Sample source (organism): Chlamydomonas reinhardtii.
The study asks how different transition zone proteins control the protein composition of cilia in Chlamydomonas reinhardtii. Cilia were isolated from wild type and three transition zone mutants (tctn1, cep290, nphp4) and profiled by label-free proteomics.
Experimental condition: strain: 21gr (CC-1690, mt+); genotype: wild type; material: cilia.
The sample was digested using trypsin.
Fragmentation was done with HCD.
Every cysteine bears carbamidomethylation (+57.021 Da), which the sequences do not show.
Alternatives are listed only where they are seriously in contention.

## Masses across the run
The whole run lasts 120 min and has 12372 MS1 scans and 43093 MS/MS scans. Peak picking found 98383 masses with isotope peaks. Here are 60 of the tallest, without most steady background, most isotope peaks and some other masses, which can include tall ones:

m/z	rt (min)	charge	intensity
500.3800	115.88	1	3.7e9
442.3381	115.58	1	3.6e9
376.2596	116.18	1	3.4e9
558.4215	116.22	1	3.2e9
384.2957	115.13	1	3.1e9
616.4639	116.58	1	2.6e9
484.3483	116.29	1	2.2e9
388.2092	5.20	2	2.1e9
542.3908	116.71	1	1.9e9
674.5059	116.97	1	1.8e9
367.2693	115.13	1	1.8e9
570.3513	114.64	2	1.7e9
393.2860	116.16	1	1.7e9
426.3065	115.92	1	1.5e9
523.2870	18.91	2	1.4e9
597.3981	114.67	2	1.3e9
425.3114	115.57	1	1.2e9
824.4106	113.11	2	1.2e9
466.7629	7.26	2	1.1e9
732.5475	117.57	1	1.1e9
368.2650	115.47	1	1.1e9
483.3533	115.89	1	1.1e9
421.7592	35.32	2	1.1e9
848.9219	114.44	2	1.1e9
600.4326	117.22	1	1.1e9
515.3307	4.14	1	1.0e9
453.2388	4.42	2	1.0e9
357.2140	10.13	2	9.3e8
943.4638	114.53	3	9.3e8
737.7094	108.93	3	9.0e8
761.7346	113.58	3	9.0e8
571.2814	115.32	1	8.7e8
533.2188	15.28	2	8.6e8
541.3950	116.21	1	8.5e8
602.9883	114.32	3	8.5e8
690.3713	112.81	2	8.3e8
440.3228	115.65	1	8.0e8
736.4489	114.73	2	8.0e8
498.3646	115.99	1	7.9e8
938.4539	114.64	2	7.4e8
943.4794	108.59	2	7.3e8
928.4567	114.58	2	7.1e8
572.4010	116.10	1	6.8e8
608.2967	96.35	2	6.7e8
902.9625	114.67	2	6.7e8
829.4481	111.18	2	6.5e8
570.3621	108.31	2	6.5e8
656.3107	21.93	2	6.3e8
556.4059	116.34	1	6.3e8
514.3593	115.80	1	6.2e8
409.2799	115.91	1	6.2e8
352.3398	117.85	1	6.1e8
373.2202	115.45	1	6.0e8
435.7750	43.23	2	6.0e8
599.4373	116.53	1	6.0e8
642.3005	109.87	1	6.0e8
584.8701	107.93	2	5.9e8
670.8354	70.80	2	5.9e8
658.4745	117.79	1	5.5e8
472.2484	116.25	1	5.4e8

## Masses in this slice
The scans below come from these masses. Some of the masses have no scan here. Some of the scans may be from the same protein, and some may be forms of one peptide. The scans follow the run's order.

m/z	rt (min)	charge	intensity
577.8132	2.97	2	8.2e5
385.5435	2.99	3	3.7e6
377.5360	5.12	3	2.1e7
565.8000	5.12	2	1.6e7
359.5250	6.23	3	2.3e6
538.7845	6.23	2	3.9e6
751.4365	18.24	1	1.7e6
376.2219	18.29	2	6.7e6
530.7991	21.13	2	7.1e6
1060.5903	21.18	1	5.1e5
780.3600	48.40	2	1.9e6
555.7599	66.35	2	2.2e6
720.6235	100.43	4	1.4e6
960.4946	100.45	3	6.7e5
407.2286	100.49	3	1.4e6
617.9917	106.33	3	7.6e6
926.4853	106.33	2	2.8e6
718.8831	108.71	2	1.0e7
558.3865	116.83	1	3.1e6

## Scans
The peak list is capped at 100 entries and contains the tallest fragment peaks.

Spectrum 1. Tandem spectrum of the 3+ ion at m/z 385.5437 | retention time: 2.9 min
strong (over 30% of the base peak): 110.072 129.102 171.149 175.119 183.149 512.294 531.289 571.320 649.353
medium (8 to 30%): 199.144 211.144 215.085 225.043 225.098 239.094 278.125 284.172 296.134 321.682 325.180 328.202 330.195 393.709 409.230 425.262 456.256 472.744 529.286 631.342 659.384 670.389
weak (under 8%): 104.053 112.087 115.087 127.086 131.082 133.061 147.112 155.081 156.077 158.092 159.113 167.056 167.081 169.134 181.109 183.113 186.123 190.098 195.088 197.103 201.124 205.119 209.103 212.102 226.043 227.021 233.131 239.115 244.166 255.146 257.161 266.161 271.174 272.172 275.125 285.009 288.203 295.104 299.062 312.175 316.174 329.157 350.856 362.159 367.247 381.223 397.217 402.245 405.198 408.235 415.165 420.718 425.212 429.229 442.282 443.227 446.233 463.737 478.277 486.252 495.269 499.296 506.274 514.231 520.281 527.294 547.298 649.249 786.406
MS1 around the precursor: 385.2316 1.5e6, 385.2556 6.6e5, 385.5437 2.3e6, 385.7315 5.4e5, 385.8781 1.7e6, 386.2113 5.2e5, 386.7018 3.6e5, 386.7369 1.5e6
Proposed sequence: PLSAHHSHIR
How sure: secure, 99%
Protein: Uncharacterized protein (CHLRE_09g389150v5, A0A2K3DDM6)
Peaks accounted for:
110.072 → imm. H
175.119 → y_1
183.149 → a_2
649.353 → y_5
512.294 → y_4
393.709 → y_6(2+)
472.744 → y_8(2+)
325.180 → y_5(2+)
529.286 → y_9(2+)
225.098 → internal-HS
296.134 → internal-SAH
425.262 → y_3
278.125 → internal-SAH-H2O
631.342 → y_5-H2O
211.144 → b_2
316.174 → y_5-H2O(2+)
209.103 → internal-AH
520.281 → y_9-H2O(2+)
288.203 → y_2
429.229 → y_7(2+)
158.092 → y_1-NH3
425.212 → b_8-H2O(2+)
183.113 → internal-LS-H2O
197.103 → internal-HS-CO
786.406 → y_6
201.124 → internal-LS
275.125 → internal-HH
112.087 → imm. R-NH3
478.277 → a_5
181.109 → internal-AH-CO
271.174 → y_2-NH3
463.737 → y_8-H2O(2+)
362.159 → internal-HHS
506.274 → b_5
495.269 → y_4-NH3
408.235 → y_3-NH3
420.718 → y_7-NH3(2+)

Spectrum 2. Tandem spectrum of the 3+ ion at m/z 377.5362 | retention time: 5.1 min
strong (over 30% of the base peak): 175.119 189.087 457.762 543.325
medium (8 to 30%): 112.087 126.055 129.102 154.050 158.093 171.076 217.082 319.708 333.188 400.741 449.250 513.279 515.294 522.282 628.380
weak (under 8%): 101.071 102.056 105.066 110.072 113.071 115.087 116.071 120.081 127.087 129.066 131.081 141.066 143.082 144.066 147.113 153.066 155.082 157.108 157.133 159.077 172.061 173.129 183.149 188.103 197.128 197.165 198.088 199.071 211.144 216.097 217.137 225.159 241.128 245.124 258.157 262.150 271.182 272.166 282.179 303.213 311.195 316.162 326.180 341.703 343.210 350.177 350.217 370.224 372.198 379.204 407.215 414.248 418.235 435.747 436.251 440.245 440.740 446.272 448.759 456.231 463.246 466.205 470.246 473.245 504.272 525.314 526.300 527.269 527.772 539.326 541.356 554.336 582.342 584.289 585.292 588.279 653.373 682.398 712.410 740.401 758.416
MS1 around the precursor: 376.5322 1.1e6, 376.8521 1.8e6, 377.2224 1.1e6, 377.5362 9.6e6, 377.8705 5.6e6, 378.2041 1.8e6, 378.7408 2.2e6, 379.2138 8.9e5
Proposed sequence: SENTRPIASR
How sure: secure, 99%
Protein: Uncharacterized protein (CHLRE_09g389150v5, A0A2K3DDM6)
Peaks accounted for:
457.762 → y_8(2+)
189.087 → a_2
543.325 → y_5
175.119 → y_1
449.250 → y_8-NH3(2+)
400.741 → y_7(2+)
522.282 → y_9(2+)
217.082 → b_2
333.188 → y_3
513.279 → y_9-H2O(2+)
158.093 → y_1-NH3
112.087 → imm. R-NH3
272.166 → y_5(2+)
448.759 → y_8-H2O(2+)
102.056 → imm. E
372.198 → internal-NTR
245.124 → y_2-NH3
216.097 → internal-NT
183.149 → internal-PI-CO
262.150 → y_2
446.272 → y_4
350.217 → y_6(2+)
199.071 → b_2-H2O
188.103 → internal-NT-CO
316.162 → y_3-NH3
258.157 → internal-TR
198.088 → internal-NT-H2O
141.066 → internal-AS-H2O
525.314 → y_5-H2O
157.108 → y_1-H2O
682.398 → y_6-NH3
526.300 → y_5-NH3
588.279 → b_5
211.144 → internal-PI
131.081 → internal-AS-CO
159.077 → internal-AS
341.703 → y_6-NH3(2+)
282.179 → internal-PIA

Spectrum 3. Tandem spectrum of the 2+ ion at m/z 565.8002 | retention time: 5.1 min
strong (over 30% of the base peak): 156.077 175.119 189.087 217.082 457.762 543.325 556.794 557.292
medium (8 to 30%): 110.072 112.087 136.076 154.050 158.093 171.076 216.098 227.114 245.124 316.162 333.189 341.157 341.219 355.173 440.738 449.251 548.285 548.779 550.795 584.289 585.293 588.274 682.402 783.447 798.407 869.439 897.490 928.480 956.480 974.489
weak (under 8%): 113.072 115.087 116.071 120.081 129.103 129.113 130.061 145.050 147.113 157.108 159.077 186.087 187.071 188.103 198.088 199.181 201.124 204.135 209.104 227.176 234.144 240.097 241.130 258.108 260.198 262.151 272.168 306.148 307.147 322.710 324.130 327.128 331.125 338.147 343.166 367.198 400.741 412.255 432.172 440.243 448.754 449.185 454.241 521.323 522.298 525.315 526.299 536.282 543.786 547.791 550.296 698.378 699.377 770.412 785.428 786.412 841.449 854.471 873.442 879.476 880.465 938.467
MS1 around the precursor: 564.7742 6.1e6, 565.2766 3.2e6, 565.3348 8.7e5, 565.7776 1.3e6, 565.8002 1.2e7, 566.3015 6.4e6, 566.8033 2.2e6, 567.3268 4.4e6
The same neutral mass as scan 2, at another charge and at about the same time. The peaks in common include that scan's b_5, y_1, y_2, y_3, y_5, y_5(2+), y_7(2+) and y_8(2+).
Proposed sequence: SENTRPIASR
How sure: secure, 99%
Protein: Uncharacterized protein (CHLRE_09g389150v5, A0A2K3DDM6)
Peaks accounted for:
543.325 → y_5
175.119 → y_1
457.762 → y_8(2+)
189.087 → a_2
557.292 → prec-H2O(2+)+i
556.794 → prec-H2O(2+)
217.082 → b_2
897.490 → y_8-NH3
158.093 → y_1-NH3
588.274 → b_5
112.087 → imm. R-NH3
956.480 → b_9
783.447 → y_7-NH3
245.124 → y_2-NH3
682.402 → y_6-NH3
928.480 → a_9
216.098 → internal-NT
333.189 → y_3
449.251 → y_8-NH3(2+)
316.162 → y_3-NH3
798.407 → b_7
331.125 → b_3
400.741 → y_7(2+)
770.412 → a_7
188.103 → internal-NT-CO
432.172 → b_4
262.151 → y_2
159.077 → internal-AS
525.315 → y_5-H2O
526.299 → y_5-NH3
938.467 → b_9-H2O
343.166 → b_6(2+)
272.168 → y_5(2+)
157.108 → y_1-H2O
129.113 → imm. R
448.754 → y_8-H2O(2+)
198.088 → internal-NT-H2O

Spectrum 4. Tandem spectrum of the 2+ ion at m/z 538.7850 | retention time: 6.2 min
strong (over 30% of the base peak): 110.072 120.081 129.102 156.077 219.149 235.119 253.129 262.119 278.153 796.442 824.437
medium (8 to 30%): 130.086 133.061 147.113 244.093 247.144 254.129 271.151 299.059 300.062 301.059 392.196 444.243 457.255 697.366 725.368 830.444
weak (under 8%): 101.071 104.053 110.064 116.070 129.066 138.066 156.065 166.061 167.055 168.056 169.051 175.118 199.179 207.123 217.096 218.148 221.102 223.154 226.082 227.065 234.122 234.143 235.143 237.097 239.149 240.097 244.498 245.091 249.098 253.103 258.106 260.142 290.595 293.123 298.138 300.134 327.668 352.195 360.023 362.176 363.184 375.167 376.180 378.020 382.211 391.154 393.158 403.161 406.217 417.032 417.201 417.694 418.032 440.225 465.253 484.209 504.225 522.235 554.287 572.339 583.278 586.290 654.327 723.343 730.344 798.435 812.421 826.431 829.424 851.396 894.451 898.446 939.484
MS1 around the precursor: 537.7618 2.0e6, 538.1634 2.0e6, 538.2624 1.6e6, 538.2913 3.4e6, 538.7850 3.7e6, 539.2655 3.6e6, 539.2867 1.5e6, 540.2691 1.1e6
Proposed sequence: NRPGTAGAVPH
How sure: probable, 95%
Protein: Uncharacterized protein (CHLRE_09g389150v5, A0A2K3DDM6)
Peaks accounted for:
253.129 → y_2
796.442 → a_9
235.119 → y_2-H2O
156.077 → y_1
824.437 → b_9
110.072 → imm. H
725.368 → b_8
254.129 → b_2-NH3
271.151 → b_2
363.184 → b_8(2+)
327.668 → b_7(2+)
654.327 → b_7
352.195 → y_3
138.066 → y_1-H2O

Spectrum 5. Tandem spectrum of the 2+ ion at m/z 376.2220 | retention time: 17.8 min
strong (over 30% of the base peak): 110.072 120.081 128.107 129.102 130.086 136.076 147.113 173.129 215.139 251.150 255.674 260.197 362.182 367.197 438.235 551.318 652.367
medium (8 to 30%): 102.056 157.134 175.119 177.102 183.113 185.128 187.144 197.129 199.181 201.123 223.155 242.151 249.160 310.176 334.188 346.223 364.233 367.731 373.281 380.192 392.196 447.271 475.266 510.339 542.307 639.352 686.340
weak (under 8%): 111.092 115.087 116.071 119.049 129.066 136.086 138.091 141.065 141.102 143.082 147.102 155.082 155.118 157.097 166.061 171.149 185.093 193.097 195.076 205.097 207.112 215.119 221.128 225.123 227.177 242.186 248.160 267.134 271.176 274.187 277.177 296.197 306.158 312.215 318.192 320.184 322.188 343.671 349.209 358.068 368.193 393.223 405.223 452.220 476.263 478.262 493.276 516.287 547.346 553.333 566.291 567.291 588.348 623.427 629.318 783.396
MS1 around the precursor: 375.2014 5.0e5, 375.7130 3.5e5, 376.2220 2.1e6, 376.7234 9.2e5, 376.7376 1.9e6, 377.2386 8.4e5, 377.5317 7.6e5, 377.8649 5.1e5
Proposed sequence: VTLAGYK
How sure: secure, 99%
Protein: Uncharacterized protein (CHLRE_09g389150v5, A0A2K3DDM6)
Peaks accounted for:
129.102 → y_1-H2O
147.113 → y_1
136.076 → imm. Y
130.086 → y_1-NH3
173.129 → a_2
551.318 → y_5
652.367 → y_6
438.235 → y_4
367.197 → y_3
201.123 → b_2
310.176 → y_2
242.151 → internal-LAG
183.113 → b_2-H2O
296.197 → b_3-H2O

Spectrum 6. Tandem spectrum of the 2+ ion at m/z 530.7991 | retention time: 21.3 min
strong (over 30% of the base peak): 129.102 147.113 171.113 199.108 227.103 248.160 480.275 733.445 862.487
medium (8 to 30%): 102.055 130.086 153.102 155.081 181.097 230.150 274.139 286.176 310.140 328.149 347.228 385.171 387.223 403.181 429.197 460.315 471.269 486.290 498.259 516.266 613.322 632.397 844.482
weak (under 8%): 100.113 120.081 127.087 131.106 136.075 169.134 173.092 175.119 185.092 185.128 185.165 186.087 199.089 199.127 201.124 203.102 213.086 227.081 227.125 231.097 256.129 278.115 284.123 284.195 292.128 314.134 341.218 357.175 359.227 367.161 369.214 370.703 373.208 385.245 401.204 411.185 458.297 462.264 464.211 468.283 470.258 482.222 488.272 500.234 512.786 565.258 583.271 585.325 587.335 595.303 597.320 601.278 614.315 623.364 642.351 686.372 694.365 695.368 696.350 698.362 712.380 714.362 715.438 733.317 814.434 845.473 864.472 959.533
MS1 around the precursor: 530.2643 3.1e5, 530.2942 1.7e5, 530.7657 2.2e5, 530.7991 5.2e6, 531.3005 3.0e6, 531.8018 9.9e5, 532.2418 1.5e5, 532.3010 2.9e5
Proposed sequence: TPETTALVTK
How sure: secure, 99%
Protein: Uncharacterized protein (CHLRE_09g389150v5, A0A2K3DDM6)
Peaks accounted for:
199.108 → b_2
480.275 → y_9(2+)
248.160 → y_2
733.445 → y_7
171.113 → a_2
227.103 → internal-PE
862.487 → y_8
147.113 → y_1
129.102 → y_1-H2O
471.269 → y_9-H2O(2+)
632.397 → y_6
347.228 → y_3
328.149 → b_3
130.086 → y_1-NH3
102.055 → imm. E
310.140 → b_3-H2O
460.315 → y_4
844.482 → y_8-H2O
387.223 → internal-TTAL
230.150 → y_2-H2O
274.139 → internal-TTA
613.322 → internal-PETTAL
286.176 → internal-TAL
429.197 → b_4
403.181 → internal-ETTA
181.097 → b_2-H2O
155.081 → internal-TA-H2O
583.271 → b_6-H2O
959.533 → y_9
500.234 → internal-PETTA
411.185 → b_4-H2O
385.245 → internal-TALV
256.129 → internal-TTA-H2O
185.092 → internal-TT-H2O
714.362 → b_7
173.092 → internal-TA
696.350 → b_7-H2O
185.128 → internal-AL
601.278 → b_6
213.086 → internal-ET-H2O
284.195 → internal-ALV
203.102 → internal-TT
231.097 → internal-ET
201.124 → internal-VT
686.372 → a_7
715.438 → y_7-H2O
401.204 → a_4

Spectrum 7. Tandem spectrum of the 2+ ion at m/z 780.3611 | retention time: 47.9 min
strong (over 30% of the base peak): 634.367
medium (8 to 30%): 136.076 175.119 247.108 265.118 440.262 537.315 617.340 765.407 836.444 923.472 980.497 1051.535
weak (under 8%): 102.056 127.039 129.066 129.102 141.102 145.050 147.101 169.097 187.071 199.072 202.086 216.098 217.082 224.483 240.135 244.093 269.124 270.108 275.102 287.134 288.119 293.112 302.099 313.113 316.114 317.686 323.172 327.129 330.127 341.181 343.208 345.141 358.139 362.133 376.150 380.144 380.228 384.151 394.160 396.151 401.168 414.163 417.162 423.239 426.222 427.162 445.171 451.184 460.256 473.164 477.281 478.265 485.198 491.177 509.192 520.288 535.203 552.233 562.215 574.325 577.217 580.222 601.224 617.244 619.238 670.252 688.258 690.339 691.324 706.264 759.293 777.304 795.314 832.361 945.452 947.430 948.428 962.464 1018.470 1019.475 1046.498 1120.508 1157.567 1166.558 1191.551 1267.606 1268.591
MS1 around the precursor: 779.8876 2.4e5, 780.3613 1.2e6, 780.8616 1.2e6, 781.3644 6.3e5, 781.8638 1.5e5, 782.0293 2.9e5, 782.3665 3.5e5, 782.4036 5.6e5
Proposed sequence: EYTDAGSAMPPPPAR
How sure: secure, 99%
Protein: Uncharacterized protein (CHLRE_09g389150v5, A0A2K3DDM6)
Peaks accounted for:
634.367 → y_6
980.497 → y_10
265.118 → a_2
765.407 → y_7
537.315 → y_5
836.444 → y_8
440.262 → y_4
617.340 → y_6-NH3
1051.535 → y_11
175.119 → y_1
136.076 → imm. Y
923.472 → y_9
491.177 → b_4-H2O
293.112 → b_2
1166.558 → y_12
275.102 → b_2-H2O
217.082 → internal-TD
562.215 → b_5-H2O
1267.606 → y_13
376.150 → b_3-H2O
288.119 → internal-TDA
777.304 → b_8-H2O
169.097 → internal-PA
423.239 → y_4-NH3
343.208 → y_3
380.144 → internal-YTD
345.141 → internal-TDAG
520.288 → y_5-NH3
706.264 → b_7-H2O
619.238 → b_6-H2O
362.133 → internal-YTD-H2O
187.071 → internal-DA
795.314 → b_8
199.072 → internal-TD-H2O
509.192 → b_4
451.184 → internal-YTDA
141.102 → internal-PA-CO
102.056 → a_1
460.256 → internal-PPPPA
244.093 → internal-DAG
287.134 → internal-AGSA
580.222 → b_5
129.066 → internal-AG
394.160 → b_3
270.108 → internal-TDA-H2O
552.233 → a_5
216.098 → internal-AGS

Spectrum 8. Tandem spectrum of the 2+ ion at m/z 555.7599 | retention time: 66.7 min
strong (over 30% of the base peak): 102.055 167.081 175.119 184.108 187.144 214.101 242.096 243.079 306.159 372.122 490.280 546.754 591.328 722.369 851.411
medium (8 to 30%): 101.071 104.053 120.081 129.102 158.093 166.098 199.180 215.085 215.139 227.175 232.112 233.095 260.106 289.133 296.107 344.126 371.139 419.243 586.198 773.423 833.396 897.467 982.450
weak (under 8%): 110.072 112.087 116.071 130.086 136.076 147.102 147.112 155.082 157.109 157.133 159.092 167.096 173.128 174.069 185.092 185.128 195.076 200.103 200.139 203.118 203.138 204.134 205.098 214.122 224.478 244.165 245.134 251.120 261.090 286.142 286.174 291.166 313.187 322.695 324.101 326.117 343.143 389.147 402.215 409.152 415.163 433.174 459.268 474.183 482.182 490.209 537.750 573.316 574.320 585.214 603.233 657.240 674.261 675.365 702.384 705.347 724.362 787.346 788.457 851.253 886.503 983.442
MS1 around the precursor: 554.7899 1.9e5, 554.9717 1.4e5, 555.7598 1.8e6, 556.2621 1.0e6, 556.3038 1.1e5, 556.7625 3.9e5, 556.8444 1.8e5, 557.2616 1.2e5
Proposed sequence: QMEMTAIMR
How sure: secure, 99%
Protein: Uncharacterized protein (CHLRE_09g389150v5, A0A2K3DDM6)
Peaks accounted for:
851.411 → y_7
591.328 → y_5
490.280 → y_4
722.369 → y_6
175.119 → y_1
546.754 → prec-H2O(2+)
372.122 → b_3-NH3
102.055 → imm. E
242.096 → b_2-H2O
243.079 → b_2-NH3
306.159 → y_2
419.243 → y_3
104.053 → imm. M
215.085 → internal-MT-H2O
232.112 → a_2
289.133 → y_2-NH3
371.139 → b_3-H2O
101.071 → a_1
982.450 → y_8
833.396 → y_7-H2O
233.095 → internal-MT
158.093 → y_1-NH3
260.106 → b_2
261.090 → internal-ME
389.147 → b_3
402.215 → y_3-NH3
286.174 → internal-TAI
433.174 → internal-EMTA
674.261 → b_6-H2O
185.128 → internal-AI
112.087 → imm. R-NH3
787.346 → b_7-H2O
573.316 → y_5-H2O
705.347 → y_6-NH3
245.134 → internal-IM
157.133 → internal-AI-CO
157.109 → y_1-H2O
205.098 → internal-MT-CO

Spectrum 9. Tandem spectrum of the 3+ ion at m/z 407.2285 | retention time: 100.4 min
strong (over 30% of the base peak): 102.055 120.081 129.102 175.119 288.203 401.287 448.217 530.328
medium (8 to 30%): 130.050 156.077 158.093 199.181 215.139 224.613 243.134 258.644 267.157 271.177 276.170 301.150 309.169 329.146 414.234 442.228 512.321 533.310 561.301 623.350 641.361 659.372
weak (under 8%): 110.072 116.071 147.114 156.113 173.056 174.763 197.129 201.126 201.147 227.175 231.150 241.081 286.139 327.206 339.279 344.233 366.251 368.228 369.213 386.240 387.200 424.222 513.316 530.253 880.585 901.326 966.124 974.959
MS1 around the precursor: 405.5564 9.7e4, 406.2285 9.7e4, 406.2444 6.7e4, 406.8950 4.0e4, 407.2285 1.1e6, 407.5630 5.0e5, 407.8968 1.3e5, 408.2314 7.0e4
Proposed sequence: FKGDLEELLR
How sure: secure, 98%
Protein: Uncharacterized protein (CHLRE_09g389150v5, A0A2K3DDM6)
Peaks accounted for:
175.119 → y_1
102.055 → imm. E
530.328 → y_4
401.287 → y_3
288.203 → y_2
120.081 → imm. F
448.217 → b_4
199.181 → internal-LL-CO
158.093 → y_1-NH3
512.321 → y_4-H2O
659.372 → y_5
224.613 → b_4(2+)
271.177 → y_2-NH3
561.301 → b_5
243.134 → internal-LE
641.361 → y_5-H2O
215.139 → internal-LE-CO
276.170 → b_2
414.234 → internal-KGDL
301.150 → internal-KGD
533.310 → a_5
227.175 → internal-LL
173.056 → internal-GD
286.139 → internal-GDL
201.147 → y_3(2+)

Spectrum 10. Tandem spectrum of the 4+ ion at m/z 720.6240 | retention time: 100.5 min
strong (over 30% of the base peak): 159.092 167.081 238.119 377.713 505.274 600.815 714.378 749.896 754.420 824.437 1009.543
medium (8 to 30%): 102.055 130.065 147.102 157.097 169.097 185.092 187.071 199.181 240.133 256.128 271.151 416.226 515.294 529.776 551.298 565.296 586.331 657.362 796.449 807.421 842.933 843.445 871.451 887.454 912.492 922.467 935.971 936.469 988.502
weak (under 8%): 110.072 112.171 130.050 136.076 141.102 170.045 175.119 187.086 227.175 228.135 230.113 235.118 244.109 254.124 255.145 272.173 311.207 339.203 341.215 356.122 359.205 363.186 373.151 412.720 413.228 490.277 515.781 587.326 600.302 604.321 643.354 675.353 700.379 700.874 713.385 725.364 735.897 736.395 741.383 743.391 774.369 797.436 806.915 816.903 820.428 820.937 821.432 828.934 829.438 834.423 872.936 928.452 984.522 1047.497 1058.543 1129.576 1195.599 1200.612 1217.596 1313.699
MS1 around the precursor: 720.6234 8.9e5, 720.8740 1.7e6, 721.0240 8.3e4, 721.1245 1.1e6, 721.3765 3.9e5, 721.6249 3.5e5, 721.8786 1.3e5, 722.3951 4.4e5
Against scan 4, the neutral mass is about 1802.91 Da heavier. The peaks in common include scan 4's b_2, b_8, b_8(2+) and b_9.
Proposed sequence: NRPGTAGAVPHAALNAWGEPSAPAAVGSPR
How sure: secure, 99%
Protein: Uncharacterized protein (CHLRE_09g389150v5, A0A2K3DDM6)
Peaks accounted for:
754.420 → y_8
749.896 → b_16(2+)
1009.543 → y_11
159.092 → imm. W
714.378 → b_15(2+)
824.437 → b_9
377.713 → y_8(2+)
238.119 → internal-PGT-H2O
600.815 → b_13(2+)
167.081 → internal-PS-H2O
505.274 → y_11(2+)
657.362 → y_7
936.469 → b_19(2+)+i
416.226 → y_4
565.296 → b_12(2+)
935.971 → b_19(2+)
871.451 → b_18(2+)
586.331 → y_6
912.492 → y_10
256.128 → internal-PGT
102.055 → imm. E
187.071 → internal-GE
185.092 → internal-PS
515.294 → y_5
529.776 → b_11(2+)
271.151 → b_2
169.097 → internal-AP
807.421 → b_9-NH3
842.933 → b_17(2+)
240.133 → internal-APA
157.097 → internal-VG
922.467 → y_29(3+)
175.119 → y_1
141.102 → internal-AP-CO
1058.543 → b_11
413.228 → y_9(2+)
235.118 → internal-PH
1195.599 → y_13
255.145 → y_2-NH3
254.124 → b_2-NH3
373.151 → internal-WGE
725.364 → b_8
412.720 → b_9(2+)
1200.612 → b_13
604.321 → internal-PHAALN
272.173 → y_2
110.072 → imm. H
230.113 → internal-GTA
244.109 → internal-WG
228.135 → internal-LN
363.186 → b_8(2+)
834.423 → b_17-NH3(2+)
490.277 → internal-PHAAL
339.203 → internal-PAAV
359.205 → y_3
741.383 → b_16-NH3(2+)
1313.699 → b_14
1129.576 → b_12

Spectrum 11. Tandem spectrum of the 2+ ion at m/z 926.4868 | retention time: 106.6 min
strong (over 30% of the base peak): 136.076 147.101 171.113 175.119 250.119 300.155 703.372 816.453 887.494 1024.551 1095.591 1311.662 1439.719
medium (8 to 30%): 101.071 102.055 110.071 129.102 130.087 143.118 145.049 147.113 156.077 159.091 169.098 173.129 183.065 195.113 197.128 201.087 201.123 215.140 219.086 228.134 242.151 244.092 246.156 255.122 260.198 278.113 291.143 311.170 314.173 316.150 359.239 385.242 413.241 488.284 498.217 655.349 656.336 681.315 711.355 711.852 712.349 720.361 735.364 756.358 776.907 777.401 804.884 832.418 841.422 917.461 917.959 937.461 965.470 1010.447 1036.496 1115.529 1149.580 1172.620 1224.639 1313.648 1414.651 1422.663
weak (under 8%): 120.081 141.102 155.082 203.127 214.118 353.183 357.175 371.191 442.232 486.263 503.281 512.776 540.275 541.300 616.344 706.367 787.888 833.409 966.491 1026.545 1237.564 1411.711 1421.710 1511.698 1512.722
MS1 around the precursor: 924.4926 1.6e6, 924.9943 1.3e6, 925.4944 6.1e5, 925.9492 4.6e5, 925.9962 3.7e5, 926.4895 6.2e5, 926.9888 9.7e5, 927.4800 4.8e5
Proposed sequence: VAELQSEAHALSQELAR
How sure: secure, 99%
Protein: Uncharacterized protein (CHLRE_09g389150v5, A0A2K3DDM6)
Peaks accounted for:
300.155 → b_3
887.494 → y_8
1311.662 → y_12
171.113 → b_2
1024.551 → y_9
703.372 → y_6
1095.591 → y_10
816.453 → y_7
175.119 → y_1
1439.719 → y_13
1224.639 → y_11
110.071 → imm. H
413.241 → b_4
776.907 → y_14(2+)
965.470 → b_9
242.151 → internal-LQ
143.118 → a_2
917.959 → prec-NH3(2+)
712.349 → y_13-NH3(2+)+i
201.087 → internal-AE
359.239 → y_3
246.156 → y_2
1036.496 → b_10
488.284 → y_4
656.336 → y_12(2+)
720.361 → y_13(2+)
101.071 → imm. Q
711.852 → y_13-NH3(2+)
385.242 → a_4
841.422 → y_15(2+)
711.355 → y_13-H2O(2+)
102.055 → imm. E
832.418 → y_15-H2O(2+)
1149.580 → b_11
314.173 → internal-AEL
616.344 → y_5
512.776 → y_9(2+)
1421.710 → y_13-H2O
541.300 → b_5
371.191 → internal-ELQ
442.232 → internal-AELQ
353.183 → internal-ELQ-H2O
Further peaks fit a co-eluting peptide: SLDLDHSNQLNLNELK, charge 2, m/z 926.98; its peaks: y_1 147.113, b_2 201.123, y_2 260.198, b_3 316.150, y_4 503.281, b_6 681.315, b_9 1010.447, y_10 1172.620

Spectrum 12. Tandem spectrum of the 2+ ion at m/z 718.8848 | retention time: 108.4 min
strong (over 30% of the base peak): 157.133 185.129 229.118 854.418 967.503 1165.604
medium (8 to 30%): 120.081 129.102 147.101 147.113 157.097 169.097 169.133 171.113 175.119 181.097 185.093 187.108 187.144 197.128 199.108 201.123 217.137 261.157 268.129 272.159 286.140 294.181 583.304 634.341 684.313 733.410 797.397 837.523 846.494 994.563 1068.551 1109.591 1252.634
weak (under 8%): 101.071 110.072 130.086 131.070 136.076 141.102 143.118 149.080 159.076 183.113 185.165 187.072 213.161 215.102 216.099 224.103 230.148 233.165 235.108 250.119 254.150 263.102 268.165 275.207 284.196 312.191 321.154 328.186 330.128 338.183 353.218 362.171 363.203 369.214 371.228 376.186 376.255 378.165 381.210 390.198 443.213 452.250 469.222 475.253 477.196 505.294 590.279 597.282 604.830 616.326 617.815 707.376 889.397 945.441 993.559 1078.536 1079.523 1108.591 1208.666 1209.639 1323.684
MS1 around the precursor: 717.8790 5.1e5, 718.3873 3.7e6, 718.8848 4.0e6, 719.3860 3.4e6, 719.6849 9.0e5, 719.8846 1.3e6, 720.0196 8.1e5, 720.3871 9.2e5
Proposed sequence: ALSPTIGLSQMYR
How sure: secure, 99%
Protein: Uncharacterized protein (CHLRE_09g389150v5, A0A2K3DDM6)
Peaks accounted for:
854.418 → y_7
157.133 → a_2
185.129 → b_2
967.503 → y_8
1165.604 → y_10
684.313 → y_5
199.108 → internal-PT
1068.551 → y_9
201.123 → internal-LS
181.097 → internal-PT-H2O
171.113 → internal-IG
268.129 → internal-SPT-H2O
175.119 → y_1
272.159 → b_3
1252.634 → y_11
797.397 → y_6
583.304 → y_10(2+)
185.093 → internal-SP
286.140 → internal-SPT
294.181 → internal-PTI-H2O
157.097 → internal-SP-CO
136.076 → imm. Y
597.282 → y_4
183.113 → internal-LS-H2O
469.222 → y_3
369.214 → b_4
338.183 → y_2
254.150 → b_3-H2O
371.228 → internal-IGLS
143.118 → internal-IG-CO
475.253 → y_8-H2O(2+)
617.815 → y_11-H2O(2+)
390.198 → y_6-H2O(2+)
284.196 → internal-IGL
101.071 → imm. Q
312.191 → internal-PTI
216.099 → internal-SQ
452.250 → b_5-H2O
321.154 → y_2-NH3

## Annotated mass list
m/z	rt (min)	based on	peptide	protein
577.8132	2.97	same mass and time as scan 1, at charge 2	PLSAHHSHIR	Uncharacterized protein (A0A2K3DDM6)
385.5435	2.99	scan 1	PLSAHHSHIR	Uncharacterized protein (A0A2K3DDM6)
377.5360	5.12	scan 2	SENTRPIASR	Uncharacterized protein (A0A2K3DDM6)
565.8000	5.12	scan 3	SENTRPIASR	Uncharacterized protein (A0A2K3DDM6)
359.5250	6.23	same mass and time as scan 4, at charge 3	NRPGTAGAVPH	Uncharacterized protein (A0A2K3DDM6)
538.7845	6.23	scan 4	NRPGTAGAVPH	Uncharacterized protein (A0A2K3DDM6)
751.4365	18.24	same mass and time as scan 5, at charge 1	VTLAGYK	Uncharacterized protein (A0A2K3DDM6)
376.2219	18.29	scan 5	VTLAGYK	Uncharacterized protein (A0A2K3DDM6)
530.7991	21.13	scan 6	TPETTALVTK	Uncharacterized protein (A0A2K3DDM6)
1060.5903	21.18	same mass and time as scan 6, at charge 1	TPETTALVTK	Uncharacterized protein (A0A2K3DDM6)
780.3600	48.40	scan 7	EYTDAGSAMPPPPAR	Uncharacterized protein (A0A2K3DDM6)
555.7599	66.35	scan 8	QMEMTAIMR	Uncharacterized protein (A0A2K3DDM6)
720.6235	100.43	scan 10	NRPGTAGAVPHAALNAWGEPSAPAAVGSPR	Uncharacterized protein (A0A2K3DDM6)
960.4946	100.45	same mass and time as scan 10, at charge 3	NRPGTAGAVPHAALNAWGEPSAPAAVGSPR	Uncharacterized protein (A0A2K3DDM6)
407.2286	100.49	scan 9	FKGDLEELLR	Uncharacterized protein (A0A2K3DDM6)
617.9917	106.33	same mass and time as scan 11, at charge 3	VAELQSEAHALSQELAR	Uncharacterized protein (A0A2K3DDM6)
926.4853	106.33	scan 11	VAELQSEAHALSQELAR	Uncharacterized protein (A0A2K3DDM6)
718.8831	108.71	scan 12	ALSPTIGLSQMYR	Uncharacterized protein (A0A2K3DDM6)
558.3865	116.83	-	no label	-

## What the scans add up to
- Scans 1, 2, 3, 4, 5, 6, 7, 8, 9, 10, 11 and 12: 11 peptides of Uncharacterized protein (CHLRE_09g389150v5, A0A2K3DDM6). These scans cover residues 26-35, 66-95, 119-128, 142-148, 185-207, 222-231, 238-263 and 289-303 of its 1287 residues.